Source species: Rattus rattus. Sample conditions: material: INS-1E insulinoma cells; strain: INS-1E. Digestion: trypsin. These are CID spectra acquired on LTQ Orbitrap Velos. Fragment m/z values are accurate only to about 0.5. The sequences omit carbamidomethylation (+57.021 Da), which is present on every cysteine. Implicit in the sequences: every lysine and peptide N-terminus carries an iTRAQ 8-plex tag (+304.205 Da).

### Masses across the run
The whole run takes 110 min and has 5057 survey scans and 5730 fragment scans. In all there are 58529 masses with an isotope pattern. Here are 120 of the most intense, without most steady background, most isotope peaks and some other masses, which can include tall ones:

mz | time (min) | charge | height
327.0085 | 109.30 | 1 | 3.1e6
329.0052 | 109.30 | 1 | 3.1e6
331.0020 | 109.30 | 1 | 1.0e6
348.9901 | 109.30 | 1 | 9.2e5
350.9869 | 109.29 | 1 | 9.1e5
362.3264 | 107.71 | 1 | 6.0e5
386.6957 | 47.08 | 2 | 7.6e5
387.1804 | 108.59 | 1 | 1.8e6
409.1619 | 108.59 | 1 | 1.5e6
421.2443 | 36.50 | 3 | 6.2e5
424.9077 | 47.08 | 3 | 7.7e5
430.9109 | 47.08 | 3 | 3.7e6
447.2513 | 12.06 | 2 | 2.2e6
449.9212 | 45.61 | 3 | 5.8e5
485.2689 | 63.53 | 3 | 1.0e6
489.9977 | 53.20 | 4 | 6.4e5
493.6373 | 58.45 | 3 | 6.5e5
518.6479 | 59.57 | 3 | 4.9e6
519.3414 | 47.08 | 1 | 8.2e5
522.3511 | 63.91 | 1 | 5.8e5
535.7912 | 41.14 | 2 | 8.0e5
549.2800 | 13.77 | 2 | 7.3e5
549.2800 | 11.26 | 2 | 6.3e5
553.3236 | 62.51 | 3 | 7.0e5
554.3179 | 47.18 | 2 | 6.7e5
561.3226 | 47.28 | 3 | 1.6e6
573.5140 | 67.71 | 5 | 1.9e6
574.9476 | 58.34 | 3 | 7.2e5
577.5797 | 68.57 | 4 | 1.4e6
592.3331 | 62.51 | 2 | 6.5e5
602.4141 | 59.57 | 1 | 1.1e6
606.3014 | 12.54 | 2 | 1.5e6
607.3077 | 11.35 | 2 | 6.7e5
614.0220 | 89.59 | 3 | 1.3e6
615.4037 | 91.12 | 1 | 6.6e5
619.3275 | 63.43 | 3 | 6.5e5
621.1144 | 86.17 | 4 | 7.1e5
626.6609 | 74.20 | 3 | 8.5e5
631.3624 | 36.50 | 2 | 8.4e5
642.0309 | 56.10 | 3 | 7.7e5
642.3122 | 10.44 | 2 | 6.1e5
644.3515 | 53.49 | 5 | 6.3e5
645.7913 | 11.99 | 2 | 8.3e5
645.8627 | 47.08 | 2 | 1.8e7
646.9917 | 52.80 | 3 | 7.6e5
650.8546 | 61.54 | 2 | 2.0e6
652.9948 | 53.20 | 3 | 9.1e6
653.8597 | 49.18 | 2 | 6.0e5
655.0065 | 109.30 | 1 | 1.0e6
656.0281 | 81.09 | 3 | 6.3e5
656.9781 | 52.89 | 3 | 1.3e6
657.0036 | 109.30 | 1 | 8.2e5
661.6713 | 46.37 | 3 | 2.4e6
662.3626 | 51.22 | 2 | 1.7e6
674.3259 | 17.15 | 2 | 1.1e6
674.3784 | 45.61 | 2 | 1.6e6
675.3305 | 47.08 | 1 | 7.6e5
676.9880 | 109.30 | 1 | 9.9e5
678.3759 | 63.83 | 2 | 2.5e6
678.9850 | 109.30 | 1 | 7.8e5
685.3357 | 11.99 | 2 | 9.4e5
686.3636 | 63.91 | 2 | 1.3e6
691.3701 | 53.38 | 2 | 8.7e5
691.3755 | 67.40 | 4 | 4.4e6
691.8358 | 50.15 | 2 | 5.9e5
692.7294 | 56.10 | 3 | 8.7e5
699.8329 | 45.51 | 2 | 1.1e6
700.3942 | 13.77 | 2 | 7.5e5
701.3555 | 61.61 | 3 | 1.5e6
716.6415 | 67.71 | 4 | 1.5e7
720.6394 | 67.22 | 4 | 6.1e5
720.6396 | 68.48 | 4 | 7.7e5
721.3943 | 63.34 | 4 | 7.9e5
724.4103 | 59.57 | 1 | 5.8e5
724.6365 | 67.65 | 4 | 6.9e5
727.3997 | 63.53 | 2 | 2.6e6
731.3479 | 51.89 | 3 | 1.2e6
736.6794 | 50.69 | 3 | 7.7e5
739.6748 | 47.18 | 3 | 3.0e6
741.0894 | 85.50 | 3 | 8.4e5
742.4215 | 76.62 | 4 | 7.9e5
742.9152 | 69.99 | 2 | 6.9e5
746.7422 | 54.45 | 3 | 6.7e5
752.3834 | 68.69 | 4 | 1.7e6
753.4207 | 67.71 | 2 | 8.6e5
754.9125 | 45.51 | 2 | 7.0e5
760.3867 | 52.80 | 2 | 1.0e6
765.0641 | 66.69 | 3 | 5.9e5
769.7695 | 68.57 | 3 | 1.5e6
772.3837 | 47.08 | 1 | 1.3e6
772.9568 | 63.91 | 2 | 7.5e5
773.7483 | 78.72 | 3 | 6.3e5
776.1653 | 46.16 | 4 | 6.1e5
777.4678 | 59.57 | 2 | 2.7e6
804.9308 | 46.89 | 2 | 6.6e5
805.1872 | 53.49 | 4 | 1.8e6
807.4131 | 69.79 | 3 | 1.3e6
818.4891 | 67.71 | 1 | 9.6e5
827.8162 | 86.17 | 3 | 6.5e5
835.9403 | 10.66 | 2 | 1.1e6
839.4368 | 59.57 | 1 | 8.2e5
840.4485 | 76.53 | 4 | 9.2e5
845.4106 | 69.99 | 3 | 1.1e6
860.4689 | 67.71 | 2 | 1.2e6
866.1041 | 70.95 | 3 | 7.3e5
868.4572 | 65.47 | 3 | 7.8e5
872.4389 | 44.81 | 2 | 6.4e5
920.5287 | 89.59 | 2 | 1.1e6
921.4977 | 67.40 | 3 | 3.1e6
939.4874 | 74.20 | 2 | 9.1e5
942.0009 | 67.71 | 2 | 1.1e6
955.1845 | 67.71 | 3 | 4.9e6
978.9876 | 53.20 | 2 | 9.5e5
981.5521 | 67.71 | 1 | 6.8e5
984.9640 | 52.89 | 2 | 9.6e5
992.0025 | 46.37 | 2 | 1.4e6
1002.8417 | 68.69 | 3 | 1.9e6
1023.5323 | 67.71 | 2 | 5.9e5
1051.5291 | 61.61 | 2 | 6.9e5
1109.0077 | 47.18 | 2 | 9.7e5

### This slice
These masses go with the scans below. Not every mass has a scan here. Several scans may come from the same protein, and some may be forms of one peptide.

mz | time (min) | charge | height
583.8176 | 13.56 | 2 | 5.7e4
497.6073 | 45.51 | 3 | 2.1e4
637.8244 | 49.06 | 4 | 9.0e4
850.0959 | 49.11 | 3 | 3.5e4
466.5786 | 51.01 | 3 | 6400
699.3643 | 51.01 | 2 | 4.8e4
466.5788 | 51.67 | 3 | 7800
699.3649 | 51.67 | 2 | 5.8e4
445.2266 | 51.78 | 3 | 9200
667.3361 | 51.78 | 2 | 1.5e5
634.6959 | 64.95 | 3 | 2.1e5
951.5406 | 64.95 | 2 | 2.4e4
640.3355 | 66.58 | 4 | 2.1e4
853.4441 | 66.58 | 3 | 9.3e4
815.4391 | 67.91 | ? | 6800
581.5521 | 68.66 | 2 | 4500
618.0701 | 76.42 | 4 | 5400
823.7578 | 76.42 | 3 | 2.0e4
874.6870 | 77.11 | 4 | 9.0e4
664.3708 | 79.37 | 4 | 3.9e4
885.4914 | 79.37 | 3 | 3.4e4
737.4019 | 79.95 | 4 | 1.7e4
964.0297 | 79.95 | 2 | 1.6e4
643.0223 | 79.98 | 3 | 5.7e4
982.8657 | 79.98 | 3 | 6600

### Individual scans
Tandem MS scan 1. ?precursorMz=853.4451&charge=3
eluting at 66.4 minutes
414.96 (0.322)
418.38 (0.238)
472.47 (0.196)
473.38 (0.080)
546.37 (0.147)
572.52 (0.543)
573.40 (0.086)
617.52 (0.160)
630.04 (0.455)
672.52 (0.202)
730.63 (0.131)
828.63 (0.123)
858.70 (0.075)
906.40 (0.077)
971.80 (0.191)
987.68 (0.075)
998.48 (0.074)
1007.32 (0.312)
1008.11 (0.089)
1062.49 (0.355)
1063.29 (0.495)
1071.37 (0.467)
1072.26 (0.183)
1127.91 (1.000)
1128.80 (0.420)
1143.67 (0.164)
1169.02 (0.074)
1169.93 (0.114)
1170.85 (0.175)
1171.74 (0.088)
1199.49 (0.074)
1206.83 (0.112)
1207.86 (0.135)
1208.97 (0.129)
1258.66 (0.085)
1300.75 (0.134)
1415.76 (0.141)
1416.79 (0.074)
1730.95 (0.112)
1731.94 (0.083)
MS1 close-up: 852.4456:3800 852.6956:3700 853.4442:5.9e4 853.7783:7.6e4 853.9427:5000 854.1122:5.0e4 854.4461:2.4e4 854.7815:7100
Explained peaks:
672.52: y6
828.63: y7
414.96: y7(2+)
472.47: y8(2+)
1143.67: y10
572.52: y10(2+)
1258.66: y11
630.04: y11(2+)
971.80: y17(2+)
1007.32: y18(2+)
1071.37: y19(2+)
418.38: b1
546.37: b2
617.52: b3
730.63: b4
858.70: b5
1300.75: b9
1415.76: b10
1730.95: b13
1063.29: b17-18(2+)
1416.79: b10+i
1731.94: b13+i
Best match: IQALQQQADDAEDRAQGLQR
Chance of being right: 0.99
Also possible: none

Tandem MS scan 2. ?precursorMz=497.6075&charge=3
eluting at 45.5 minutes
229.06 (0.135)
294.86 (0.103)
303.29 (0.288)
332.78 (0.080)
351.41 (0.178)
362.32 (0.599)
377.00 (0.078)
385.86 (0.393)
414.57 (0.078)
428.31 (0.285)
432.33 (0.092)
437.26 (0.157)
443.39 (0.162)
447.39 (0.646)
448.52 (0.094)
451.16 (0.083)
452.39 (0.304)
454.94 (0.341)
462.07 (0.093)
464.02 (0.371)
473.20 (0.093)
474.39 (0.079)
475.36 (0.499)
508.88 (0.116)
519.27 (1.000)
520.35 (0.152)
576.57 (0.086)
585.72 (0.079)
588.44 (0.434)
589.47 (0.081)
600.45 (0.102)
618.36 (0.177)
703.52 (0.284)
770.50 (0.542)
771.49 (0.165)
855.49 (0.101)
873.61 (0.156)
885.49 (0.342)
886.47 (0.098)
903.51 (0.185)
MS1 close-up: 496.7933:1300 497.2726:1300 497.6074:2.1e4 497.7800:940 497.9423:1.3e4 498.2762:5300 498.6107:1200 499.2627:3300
Explained peaks:
303.29: y2
432.33: y3
519.27: y4
618.36: y5
351.41: y6(2+)
903.51: y8
452.39: y8(2+)
508.88: y9(2+)
362.32: b1
475.36: b2
588.44: b3
703.52: b4
873.61: b6
437.26: b6(2+)
443.39: y8-18(2+)
428.31: b6-18(2+)
585.72: b9-18(2+)
447.39: a2
520.35: y4+i
589.47: b3+i
Best match: GIIDST[Dehydrated]VSEQR
Chance of being right: 0.65
Also possible: GIIDS[Dehydrated]TVSEQR, probability 0.20

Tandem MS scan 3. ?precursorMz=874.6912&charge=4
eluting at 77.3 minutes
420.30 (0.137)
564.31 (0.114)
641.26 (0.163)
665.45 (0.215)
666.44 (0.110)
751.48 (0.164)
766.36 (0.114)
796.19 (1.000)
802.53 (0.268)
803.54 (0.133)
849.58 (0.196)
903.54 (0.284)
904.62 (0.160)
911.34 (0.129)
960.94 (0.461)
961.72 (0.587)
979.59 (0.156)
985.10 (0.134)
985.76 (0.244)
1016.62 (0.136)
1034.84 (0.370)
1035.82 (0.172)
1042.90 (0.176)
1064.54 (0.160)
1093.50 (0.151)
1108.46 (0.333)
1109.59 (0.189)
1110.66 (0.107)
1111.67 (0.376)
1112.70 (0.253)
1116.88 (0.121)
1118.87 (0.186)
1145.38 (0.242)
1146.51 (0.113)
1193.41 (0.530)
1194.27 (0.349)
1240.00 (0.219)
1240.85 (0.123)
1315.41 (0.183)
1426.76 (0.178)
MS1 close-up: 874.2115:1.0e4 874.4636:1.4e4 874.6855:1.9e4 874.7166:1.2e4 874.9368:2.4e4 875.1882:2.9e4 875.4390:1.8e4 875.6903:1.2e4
Explained peaks:
641.26: y14(3+)
1042.90: y15(2+)
1193.41: y18(2+)
796.19: y18(3+)
1315.41: y20(2+)
766.36: b4
1111.67: b7
903.54: y13-18(2+)
849.58: b5-18
1093.50: b7-18
960.94: y14(2+) or b14(2+)
1112.70: b7+i
Best match: INSFTPFPGFYPCSEVEDPVEKGDR
Chance of being right: 0.60
Also possible: none

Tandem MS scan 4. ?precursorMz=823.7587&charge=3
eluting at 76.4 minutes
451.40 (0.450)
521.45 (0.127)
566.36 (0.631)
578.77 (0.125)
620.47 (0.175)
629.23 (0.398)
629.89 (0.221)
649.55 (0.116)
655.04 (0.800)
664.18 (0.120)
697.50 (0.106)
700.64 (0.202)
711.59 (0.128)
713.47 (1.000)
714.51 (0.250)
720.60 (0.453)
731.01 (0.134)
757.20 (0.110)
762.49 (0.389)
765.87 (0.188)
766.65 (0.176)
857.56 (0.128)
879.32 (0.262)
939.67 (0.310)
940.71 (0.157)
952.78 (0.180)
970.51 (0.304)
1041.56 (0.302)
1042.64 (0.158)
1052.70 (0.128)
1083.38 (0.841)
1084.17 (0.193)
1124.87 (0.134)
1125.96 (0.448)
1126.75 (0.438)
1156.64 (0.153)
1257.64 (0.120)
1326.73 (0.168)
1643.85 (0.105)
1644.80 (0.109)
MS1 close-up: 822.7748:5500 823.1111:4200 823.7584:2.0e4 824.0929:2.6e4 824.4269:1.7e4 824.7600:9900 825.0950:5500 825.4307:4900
Explained peaks:
451.40: y1
566.36: y2
713.47: y3
939.67: y5
1052.70: y6
697.50: b4
857.56: b5
970.51: b6
1041.56: b7
521.45: b7(2+)
1156.64: b8
578.77: b8(2+)
1257.64: b9
629.23: b9(2+)
765.87: b11(2+)
1643.85: b12
879.32: b13(2+)
952.78: b14(2+)
620.47: b9-18(2+)
700.64: b10-18(2+)
757.20: b11-18(2+)
714.51: y3+i
940.71: y5+i
1042.64: b7+i
1644.80: b12+i
Best match: SGTFCLADTCLLLM[Oxidation]DK
Chance of being right: 0.99
Also possible: none

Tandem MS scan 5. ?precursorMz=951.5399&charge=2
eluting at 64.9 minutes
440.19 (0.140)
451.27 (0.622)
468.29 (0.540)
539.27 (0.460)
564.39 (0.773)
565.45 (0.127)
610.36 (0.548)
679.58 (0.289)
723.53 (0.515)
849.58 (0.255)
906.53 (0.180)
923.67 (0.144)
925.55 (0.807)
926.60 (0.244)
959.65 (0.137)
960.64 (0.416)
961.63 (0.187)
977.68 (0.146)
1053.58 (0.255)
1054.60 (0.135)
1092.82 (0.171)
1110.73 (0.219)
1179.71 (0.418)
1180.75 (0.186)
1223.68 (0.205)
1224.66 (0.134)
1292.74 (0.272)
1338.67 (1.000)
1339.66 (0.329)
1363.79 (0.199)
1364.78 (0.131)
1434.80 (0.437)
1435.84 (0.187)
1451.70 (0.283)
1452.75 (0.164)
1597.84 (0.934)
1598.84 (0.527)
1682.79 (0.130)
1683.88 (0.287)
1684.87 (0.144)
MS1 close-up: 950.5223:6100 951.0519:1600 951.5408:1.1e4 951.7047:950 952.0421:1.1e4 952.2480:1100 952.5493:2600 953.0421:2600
Explained peaks:
451.27: y1
564.39: y2
679.58: y3
849.58: y5
977.68: y6
1092.82: y7
1179.71: y8
1292.74: y9
1363.79: y10
1434.80: y11
468.29: b1
539.27: b2
610.36: b3
723.53: b4
925.55: b6
1053.58: b7
1110.73: b8
1223.68: b9
1338.67: b10
1451.70: b11
959.65: y6-18
440.19: a1
565.45: y2+i
926.60: b6+i
1054.60: b7+i
1180.75: y8+i
1224.66: b9+i
1339.66: b10+i
1364.78: y10+i
1435.84: y11+i
1452.75: b11+i
Best match: YAALSDQGLDIK
Chance of being right: 0.99
Also possible: none

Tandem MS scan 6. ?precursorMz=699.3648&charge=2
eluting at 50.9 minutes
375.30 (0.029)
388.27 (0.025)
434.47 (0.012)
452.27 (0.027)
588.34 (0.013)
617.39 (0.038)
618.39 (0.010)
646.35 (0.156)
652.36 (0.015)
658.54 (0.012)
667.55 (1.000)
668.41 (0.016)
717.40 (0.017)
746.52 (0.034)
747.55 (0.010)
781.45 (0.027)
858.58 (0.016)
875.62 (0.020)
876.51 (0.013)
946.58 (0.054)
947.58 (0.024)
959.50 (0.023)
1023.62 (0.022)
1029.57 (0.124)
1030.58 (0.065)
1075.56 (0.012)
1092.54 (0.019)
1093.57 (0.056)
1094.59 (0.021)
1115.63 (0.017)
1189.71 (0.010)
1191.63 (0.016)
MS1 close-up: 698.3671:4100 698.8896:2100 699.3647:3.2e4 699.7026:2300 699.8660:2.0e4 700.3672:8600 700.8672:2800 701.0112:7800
Explained peaks:
375.30: y3
617.39: y5
746.52: y6
946.58: y8
452.27: b1
652.36: b3
781.45: b4
1023.62: b6
1092.54: b7-18
1093.57: b7-17
618.39: y5+i
747.55: y6+i
947.58: y8+i
1094.59: b7-17+i
Best match: M[Oxidation]AEELESLR
Chance of being right: 0.90
Also possible: none

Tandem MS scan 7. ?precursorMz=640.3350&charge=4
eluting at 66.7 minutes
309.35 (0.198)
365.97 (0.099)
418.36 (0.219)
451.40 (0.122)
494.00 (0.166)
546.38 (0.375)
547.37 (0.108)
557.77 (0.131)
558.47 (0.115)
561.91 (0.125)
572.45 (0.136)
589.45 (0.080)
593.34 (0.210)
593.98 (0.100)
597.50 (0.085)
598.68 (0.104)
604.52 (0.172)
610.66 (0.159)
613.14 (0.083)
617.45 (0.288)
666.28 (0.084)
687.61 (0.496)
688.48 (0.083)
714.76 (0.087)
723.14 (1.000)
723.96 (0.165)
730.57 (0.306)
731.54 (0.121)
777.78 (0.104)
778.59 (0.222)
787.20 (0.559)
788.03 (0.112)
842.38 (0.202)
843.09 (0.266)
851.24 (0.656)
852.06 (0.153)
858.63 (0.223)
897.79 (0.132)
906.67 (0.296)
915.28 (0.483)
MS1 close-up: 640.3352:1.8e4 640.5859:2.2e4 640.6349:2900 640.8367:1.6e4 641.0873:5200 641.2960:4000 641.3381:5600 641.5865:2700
The same neutral mass as scan 1, in a different charge state and at about the same time. The peaks in common include that scan's b1, b2, b3, b4, b5 and y10(2+).
Explained peaks:
572.45: y10(2+)
687.61: y12(2+)
723.14: y13(2+)
787.20: y14(2+)
851.24: y15(2+)
915.28: y16(2+)
610.66: y16(3+)
418.36: b1
546.38: b2
617.45: b3
730.57: b4
858.63: b5
589.45: a3
547.37: b2+i
731.54: b4+i
Best match: IQALQQQADDAEDRAQGLQR
Chance of being right: 0.90
Also possible: none

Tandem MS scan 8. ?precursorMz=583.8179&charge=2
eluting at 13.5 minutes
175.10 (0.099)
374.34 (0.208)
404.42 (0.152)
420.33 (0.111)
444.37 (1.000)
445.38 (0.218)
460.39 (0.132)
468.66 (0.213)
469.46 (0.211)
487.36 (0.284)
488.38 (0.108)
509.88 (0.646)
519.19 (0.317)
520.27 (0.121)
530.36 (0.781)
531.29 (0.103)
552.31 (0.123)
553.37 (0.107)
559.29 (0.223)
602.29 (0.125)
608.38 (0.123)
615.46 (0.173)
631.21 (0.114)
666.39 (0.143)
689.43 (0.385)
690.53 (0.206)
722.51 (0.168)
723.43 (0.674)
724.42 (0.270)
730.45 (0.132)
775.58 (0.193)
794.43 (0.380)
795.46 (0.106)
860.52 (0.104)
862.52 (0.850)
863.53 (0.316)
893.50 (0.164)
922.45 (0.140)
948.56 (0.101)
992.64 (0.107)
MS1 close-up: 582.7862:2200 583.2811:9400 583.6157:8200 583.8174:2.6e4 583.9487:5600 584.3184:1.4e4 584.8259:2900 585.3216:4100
Explained peaks:
175.10: y1
444.37: y4
559.29: y5
775.58: y7
608.38: b3
723.43: b4
893.50: b6
992.64: b7
445.38: y4+i
724.42: b4+i
Best match: SSEDGIVR
Chance of being right: 0.99
Also possible: none

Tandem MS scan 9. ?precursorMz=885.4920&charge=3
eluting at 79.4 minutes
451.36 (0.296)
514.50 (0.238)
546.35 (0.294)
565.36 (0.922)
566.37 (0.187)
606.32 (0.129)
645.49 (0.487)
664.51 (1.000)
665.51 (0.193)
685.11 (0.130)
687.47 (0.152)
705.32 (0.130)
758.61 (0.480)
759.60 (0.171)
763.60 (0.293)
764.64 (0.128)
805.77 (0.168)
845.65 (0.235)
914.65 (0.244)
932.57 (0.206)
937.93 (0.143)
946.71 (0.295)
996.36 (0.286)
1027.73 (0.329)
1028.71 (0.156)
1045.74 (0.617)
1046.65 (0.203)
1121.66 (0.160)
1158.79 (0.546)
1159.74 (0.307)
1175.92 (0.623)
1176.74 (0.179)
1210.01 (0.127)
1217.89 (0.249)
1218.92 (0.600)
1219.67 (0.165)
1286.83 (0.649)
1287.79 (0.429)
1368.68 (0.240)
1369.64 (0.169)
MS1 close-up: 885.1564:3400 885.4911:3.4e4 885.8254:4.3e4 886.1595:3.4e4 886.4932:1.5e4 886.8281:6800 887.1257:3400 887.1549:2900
Explained peaks:
451.36: y1
565.36: y2
664.51: y3
763.60: y4
1121.66: y7
1368.68: y9
685.11: y9(2+)
805.77: y11(2+)
546.35: b3
645.49: b4
845.65: b6
932.57: b7
1158.79: b9
1286.83: b10
687.47: b11(2+)
946.71: b15(2+)
996.36: b16(2+)
914.65: b7-18
1027.73: b8-18
758.61: b5 or b12-18(2+)
1045.74: b8 or b17(2+)
566.37: y2+i
665.51: y3+i
764.64: y4+i
1028.71: b8-18+i
1159.74: b9+i
1287.79: b10+i
1369.64: y9+i
Best match: GAIVLSSLLQSCDQDVVNK
Chance of being right: 0.99
Also possible: none

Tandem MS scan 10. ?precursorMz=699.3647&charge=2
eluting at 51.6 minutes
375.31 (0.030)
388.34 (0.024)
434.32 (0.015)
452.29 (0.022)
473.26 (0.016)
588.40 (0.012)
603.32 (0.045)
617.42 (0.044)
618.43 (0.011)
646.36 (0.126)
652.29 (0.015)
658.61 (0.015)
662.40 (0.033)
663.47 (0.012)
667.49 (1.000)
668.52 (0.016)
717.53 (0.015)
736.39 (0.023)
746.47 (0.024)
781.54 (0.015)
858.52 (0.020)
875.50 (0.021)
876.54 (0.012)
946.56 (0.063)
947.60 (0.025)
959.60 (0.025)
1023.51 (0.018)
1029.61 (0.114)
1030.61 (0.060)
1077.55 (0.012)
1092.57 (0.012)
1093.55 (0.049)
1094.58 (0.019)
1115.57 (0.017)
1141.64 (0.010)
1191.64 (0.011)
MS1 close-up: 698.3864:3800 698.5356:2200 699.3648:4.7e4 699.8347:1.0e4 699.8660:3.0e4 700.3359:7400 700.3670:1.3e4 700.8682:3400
Same precursor as scan 6. Shared peaks include that scan's b1, b6, y3, y5, y6 and y8.
Explained peaks:
375.31: y3
617.42: y5
746.47: y6
875.50: y7
946.56: y8
452.29: b1
1023.51: b6
858.52: y7-17
1092.57: b7-18
1093.55: b7-17
618.43: y5+i
947.60: y8+i
1094.58: b7-17+i
Best match: M[Oxidation]AEELESLR
Chance of being right: 0.90
Also possible: none

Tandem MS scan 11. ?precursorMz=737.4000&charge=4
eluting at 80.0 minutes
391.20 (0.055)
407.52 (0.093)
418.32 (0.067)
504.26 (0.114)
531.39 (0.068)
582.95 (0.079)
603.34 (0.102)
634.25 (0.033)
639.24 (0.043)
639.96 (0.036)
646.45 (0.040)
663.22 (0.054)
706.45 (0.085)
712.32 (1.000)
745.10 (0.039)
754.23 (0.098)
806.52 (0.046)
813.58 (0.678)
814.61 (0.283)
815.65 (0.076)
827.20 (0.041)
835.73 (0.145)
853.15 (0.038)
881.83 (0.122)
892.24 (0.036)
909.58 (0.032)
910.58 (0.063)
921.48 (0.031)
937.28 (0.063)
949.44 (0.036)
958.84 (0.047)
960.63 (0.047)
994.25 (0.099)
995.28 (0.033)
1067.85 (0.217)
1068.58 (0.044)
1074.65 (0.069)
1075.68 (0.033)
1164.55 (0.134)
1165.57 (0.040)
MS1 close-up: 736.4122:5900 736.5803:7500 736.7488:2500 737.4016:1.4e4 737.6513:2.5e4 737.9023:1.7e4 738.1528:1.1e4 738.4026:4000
Explained peaks:
391.20: y3
504.26: y4
603.34: y5
813.58: y7
407.52: y7(2+)
960.63: y8
1074.65: y9
754.23: y10(2+)
835.73: y11(2+)
892.24: y12(2+)
418.32: b1
531.39: b2
646.45: b3
806.52: b4
921.48: b5
1164.55: b7
994.25: b11(2+)
1067.85: b12(2+)
814.61: y7+i
1075.68: y9+i
1165.57: b7+i
Best match: LLDCDQDLYKNFPLVISER
Chance of being right: 0.99
Also possible: none

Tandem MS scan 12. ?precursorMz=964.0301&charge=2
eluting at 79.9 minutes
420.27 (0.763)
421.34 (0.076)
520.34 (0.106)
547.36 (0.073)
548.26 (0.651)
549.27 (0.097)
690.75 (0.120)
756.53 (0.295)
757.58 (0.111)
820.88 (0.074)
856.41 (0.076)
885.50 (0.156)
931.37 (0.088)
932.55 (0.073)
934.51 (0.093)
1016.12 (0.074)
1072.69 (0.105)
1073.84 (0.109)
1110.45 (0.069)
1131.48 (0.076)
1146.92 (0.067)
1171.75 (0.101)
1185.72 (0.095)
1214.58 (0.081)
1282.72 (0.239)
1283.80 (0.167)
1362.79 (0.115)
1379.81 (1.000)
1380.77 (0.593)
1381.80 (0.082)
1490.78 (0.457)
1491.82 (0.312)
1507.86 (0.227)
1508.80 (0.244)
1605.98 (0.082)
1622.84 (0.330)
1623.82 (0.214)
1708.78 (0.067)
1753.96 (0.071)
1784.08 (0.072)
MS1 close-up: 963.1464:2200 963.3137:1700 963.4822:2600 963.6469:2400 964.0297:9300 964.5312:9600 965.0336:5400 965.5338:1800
Explained peaks:
756.53: y7
885.50: y8
1185.72: y11
1282.72: y12
1379.81: y13
690.75: y13(2+)
1507.86: y14
420.27: b1
548.26: b2
856.41: b5
1171.75: b8
1362.79: y13-17
1622.84: b13-17
520.34: a2
421.34: b1+i
549.27: b2+i
757.58: y7+i
1283.80: y12+i
1380.77: y13+i
1508.80: y14+i
1623.82: b13-17+i
Best match: DQPPNSVEGLLNALR
Chance of being right: 0.99
Also possible: none

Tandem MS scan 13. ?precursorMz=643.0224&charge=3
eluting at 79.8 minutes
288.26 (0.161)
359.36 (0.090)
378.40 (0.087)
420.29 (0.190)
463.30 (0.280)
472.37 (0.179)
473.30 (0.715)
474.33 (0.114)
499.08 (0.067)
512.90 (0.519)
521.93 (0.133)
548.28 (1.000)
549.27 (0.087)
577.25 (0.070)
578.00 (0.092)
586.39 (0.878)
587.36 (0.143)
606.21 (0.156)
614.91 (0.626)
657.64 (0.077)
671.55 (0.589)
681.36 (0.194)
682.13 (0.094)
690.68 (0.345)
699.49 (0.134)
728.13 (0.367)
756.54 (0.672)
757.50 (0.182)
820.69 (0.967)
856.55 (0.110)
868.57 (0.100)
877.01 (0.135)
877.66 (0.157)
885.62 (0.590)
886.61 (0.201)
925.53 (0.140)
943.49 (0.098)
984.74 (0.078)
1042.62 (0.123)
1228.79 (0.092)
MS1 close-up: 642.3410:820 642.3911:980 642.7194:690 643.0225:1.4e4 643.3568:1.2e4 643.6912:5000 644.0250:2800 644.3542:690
Same neutral mass as scan 12, at another charge and at about the same time. Shared peaks include scan 12's b1, b2, b5, y7, y8 and y13(2+).
Explained peaks:
288.26: y2
359.36: y3
473.30: y4
586.39: y5
699.49: y6
756.54: y7
885.62: y8
984.74: y9
690.68: y13(2+)
420.29: b1
548.28: b2
856.55: b5
943.49: b6
472.37: b6(2+)
1042.62: b7
521.93: b7(2+)
1228.79: b9
614.91: b9(2+)
671.55: b10(2+)
728.13: b11(2+)
820.69: b13(2+)
877.01: b14(2+)
925.53: b6-18
512.90: b7-18(2+)
577.25: b8-18(2+)
474.33: y4+i
549.27: b2+i
587.36: y5+i
757.50: y7+i
886.61: y8+i
Best match: DQPPNSVEGLLNALR
Chance of being right: 0.99
Also possible: none

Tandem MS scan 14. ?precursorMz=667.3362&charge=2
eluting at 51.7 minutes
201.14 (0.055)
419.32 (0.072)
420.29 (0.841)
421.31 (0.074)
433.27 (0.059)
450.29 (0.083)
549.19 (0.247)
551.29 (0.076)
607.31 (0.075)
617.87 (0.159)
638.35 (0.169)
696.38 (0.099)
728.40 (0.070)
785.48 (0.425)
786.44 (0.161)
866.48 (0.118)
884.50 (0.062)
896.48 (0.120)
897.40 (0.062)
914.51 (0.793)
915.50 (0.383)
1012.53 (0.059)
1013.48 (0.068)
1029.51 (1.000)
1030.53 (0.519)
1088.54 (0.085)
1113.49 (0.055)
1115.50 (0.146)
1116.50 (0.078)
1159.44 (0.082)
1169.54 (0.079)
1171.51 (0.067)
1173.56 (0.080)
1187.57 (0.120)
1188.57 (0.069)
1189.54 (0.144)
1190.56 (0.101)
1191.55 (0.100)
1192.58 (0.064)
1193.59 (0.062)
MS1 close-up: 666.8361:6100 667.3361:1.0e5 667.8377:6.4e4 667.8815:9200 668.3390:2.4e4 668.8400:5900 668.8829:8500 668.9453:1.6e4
Explained peaks:
450.29: y4
551.29: y5
638.35: y6
785.48: y7
914.51: y8
420.29: b1
549.19: b2
696.38: b3
884.50: b5
1088.54: b7
1159.44: b8
433.27: y4-17
896.48: y8-18
866.48: b5-18
1013.48: b6-18
421.31: b1+i
786.44: y7+i
915.50: y8+i
Best match: DEFSTFGAR
Chance of being right: 0.99
Also possible: none

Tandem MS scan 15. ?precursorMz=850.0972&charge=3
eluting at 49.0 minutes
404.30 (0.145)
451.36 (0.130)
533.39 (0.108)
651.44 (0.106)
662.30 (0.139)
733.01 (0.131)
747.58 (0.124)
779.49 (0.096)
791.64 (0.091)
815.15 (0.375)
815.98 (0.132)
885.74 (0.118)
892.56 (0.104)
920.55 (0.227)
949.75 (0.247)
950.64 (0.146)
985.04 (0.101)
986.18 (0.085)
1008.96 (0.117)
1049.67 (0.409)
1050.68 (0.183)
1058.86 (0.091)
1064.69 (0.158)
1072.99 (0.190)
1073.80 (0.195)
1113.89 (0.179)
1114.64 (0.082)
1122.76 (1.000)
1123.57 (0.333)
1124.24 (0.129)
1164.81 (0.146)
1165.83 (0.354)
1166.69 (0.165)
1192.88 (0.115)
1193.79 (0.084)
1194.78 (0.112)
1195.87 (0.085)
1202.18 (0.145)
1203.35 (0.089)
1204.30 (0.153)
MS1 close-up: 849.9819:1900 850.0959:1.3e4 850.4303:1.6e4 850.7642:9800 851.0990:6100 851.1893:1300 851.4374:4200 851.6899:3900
Explained peaks:
451.36: y1
651.44: y3
779.49: y4
892.56: y5
815.15: y10(2+)
1008.96: y13(2+)
1072.99: y14(2+)
404.30: b1
533.39: b2
662.30: b3
791.64: b4
920.55: b5
747.58: b9(2+)
885.74: b11(2+)
949.75: b12(2+)
985.04: b13(2+)
1049.67: b14(2+) or b6
Best match: VEEEEERCQYLQAEK
Chance of being right: 0.99
Also possible: none

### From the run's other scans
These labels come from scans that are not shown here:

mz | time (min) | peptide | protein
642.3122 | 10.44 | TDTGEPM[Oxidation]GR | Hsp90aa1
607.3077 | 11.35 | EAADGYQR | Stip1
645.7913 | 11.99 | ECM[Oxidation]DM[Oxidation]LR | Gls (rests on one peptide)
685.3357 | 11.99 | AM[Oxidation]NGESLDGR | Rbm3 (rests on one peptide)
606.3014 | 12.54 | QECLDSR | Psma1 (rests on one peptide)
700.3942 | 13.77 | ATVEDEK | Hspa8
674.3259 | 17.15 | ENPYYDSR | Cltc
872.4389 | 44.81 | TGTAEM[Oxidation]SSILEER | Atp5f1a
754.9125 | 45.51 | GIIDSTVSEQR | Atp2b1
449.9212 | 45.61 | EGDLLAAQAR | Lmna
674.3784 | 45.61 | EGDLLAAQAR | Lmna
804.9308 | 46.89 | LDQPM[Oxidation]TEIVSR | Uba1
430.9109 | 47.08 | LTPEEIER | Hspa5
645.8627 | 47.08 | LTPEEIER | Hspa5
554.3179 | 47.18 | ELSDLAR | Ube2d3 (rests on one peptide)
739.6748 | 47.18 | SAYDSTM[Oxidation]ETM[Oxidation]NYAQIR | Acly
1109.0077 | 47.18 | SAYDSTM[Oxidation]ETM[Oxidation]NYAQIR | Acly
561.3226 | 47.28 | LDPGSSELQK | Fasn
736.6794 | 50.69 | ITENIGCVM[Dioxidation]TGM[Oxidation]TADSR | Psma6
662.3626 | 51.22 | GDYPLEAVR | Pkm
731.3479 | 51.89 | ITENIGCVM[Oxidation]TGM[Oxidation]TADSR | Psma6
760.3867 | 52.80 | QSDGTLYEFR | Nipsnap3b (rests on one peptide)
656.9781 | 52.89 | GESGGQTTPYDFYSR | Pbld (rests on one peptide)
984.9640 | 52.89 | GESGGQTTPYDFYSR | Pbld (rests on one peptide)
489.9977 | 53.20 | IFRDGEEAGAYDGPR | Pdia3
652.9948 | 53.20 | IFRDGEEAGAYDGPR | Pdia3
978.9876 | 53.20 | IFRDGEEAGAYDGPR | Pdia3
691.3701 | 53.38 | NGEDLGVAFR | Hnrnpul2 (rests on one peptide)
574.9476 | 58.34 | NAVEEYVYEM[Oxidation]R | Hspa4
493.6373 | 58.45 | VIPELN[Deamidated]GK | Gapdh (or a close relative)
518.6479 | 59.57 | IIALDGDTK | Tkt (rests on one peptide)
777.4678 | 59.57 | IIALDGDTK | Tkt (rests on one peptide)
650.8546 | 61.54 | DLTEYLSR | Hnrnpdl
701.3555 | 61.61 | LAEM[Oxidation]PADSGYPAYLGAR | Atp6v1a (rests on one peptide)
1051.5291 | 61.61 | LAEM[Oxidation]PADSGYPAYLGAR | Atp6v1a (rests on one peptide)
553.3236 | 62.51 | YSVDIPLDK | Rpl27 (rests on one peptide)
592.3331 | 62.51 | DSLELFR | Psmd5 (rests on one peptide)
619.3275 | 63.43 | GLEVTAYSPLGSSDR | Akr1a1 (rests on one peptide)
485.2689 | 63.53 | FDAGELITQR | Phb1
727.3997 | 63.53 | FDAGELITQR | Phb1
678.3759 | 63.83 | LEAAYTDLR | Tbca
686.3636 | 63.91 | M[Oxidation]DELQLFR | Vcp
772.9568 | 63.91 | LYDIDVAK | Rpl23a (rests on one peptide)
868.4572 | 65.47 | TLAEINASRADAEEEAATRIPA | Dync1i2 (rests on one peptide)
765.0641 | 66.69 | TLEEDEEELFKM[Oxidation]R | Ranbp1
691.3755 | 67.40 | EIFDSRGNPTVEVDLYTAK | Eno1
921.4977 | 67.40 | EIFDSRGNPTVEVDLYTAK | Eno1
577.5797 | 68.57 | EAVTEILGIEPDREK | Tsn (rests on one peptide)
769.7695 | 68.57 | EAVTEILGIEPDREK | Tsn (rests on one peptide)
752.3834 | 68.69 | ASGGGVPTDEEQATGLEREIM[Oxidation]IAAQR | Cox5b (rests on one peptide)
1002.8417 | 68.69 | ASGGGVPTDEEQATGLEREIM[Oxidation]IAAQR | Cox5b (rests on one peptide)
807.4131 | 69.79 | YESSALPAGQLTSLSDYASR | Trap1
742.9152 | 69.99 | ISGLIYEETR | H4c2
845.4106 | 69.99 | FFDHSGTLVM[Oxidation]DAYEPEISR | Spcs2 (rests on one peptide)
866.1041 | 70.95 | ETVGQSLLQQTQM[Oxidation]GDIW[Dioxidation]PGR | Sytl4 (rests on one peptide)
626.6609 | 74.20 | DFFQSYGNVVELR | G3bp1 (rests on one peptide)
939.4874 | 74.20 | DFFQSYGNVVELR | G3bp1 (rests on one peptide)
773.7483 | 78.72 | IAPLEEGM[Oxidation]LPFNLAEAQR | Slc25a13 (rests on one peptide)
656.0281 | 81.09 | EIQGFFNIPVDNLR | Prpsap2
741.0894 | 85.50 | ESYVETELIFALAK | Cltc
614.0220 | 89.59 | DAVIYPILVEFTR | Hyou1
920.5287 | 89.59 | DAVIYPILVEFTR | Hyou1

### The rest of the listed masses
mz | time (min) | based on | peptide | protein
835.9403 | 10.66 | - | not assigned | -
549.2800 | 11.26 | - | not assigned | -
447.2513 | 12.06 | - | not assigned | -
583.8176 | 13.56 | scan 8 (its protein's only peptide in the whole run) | SSEDGIVR | Pja2 (rests on one peptide)
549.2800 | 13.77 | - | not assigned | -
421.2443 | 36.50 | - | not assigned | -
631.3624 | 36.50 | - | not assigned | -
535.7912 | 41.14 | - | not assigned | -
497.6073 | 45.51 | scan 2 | GIIDST[Dehydrated]VSEQR (site uncertain) | Atp2b1
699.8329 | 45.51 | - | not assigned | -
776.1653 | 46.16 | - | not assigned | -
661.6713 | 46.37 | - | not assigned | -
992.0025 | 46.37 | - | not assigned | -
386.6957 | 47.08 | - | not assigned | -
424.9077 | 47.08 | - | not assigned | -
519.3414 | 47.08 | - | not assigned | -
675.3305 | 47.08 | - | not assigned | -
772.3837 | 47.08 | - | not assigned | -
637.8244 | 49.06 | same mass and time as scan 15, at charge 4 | VEEEEERCQYLQAEK | Myh9
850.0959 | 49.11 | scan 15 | VEEEEERCQYLQAEK | Myh9
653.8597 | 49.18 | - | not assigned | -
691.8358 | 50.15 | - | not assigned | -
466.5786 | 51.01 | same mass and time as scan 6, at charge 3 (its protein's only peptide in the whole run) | M[Oxidation]AEELESLR | Cdc42bpg (rests on one peptide)
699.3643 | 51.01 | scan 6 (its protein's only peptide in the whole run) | M[Oxidation]AEELESLR | Cdc42bpg (rests on one peptide)
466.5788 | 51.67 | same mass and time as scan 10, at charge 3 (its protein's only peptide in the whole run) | M[Oxidation]AEELESLR | Cdc42bpg (rests on one peptide)
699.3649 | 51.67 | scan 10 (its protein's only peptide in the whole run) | M[Oxidation]AEELESLR | Cdc42bpg (rests on one peptide)
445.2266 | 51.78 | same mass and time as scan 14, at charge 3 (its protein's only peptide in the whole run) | DEFSTFGAR | Cherp (rests on one peptide)
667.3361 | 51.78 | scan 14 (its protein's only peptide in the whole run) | DEFSTFGAR | Cherp (rests on one peptide)
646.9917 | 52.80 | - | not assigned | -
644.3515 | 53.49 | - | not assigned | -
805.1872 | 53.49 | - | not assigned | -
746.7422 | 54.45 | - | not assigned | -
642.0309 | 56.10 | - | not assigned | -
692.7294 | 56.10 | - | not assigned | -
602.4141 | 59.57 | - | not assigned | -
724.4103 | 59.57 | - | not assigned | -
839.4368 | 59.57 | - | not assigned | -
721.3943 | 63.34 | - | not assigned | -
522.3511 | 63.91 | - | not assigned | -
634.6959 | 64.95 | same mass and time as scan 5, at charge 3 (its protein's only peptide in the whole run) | YAALSDQGLDIK | Palld (rests on one peptide)
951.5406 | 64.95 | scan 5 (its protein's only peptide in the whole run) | YAALSDQGLDIK | Palld (rests on one peptide)
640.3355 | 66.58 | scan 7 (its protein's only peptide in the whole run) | IQALQQQADDAEDRAQGLQR | Tpm4 (rests on one peptide)
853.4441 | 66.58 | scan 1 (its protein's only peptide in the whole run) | IQALQQQADDAEDRAQGLQR | Tpm4 (rests on one peptide)
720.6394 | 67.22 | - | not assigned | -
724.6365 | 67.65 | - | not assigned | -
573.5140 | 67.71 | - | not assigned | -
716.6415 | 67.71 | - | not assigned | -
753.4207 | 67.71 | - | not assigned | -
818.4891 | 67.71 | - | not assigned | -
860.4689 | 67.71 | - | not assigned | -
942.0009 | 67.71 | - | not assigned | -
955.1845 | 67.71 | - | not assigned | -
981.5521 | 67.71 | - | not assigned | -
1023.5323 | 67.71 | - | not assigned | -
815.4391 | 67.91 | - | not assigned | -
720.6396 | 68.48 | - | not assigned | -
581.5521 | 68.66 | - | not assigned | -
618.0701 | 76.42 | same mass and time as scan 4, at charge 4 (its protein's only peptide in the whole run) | SGTFCLADTCLLLM[Oxidation]DK | Ptpn1 (rests on one peptide)
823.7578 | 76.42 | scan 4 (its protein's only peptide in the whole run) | SGTFCLADTCLLLM[Oxidation]DK | Ptpn1 (rests on one peptide)
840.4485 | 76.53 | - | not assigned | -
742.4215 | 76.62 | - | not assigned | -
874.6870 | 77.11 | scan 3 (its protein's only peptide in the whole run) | INSFTPFPGFYPCSEVEDPVEKGDR (uncertain) | Pde3b, if the peptide is right (rests on one peptide)
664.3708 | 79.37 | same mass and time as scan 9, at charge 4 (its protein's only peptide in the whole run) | GAIVLSSLLQSCDQDVVNK | Pum3 (rests on one peptide)
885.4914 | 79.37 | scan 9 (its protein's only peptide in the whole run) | GAIVLSSLLQSCDQDVVNK | Pum3 (rests on one peptide)
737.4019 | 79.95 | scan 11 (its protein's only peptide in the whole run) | LLDCDQDLYKNFPLVISER | G protein-coupled receptor kinase (A6J244) (rests on one peptide)
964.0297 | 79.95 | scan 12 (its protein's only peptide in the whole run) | DQPPNSVEGLLNALR | Cyrib (rests on one peptide)
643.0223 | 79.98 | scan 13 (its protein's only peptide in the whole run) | DQPPNSVEGLLNALR | Cyrib (rests on one peptide)
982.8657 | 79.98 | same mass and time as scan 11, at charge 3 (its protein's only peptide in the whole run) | LLDCDQDLYKNFPLVISER | G protein-coupled receptor kinase (A6J244) (rests on one peptide)
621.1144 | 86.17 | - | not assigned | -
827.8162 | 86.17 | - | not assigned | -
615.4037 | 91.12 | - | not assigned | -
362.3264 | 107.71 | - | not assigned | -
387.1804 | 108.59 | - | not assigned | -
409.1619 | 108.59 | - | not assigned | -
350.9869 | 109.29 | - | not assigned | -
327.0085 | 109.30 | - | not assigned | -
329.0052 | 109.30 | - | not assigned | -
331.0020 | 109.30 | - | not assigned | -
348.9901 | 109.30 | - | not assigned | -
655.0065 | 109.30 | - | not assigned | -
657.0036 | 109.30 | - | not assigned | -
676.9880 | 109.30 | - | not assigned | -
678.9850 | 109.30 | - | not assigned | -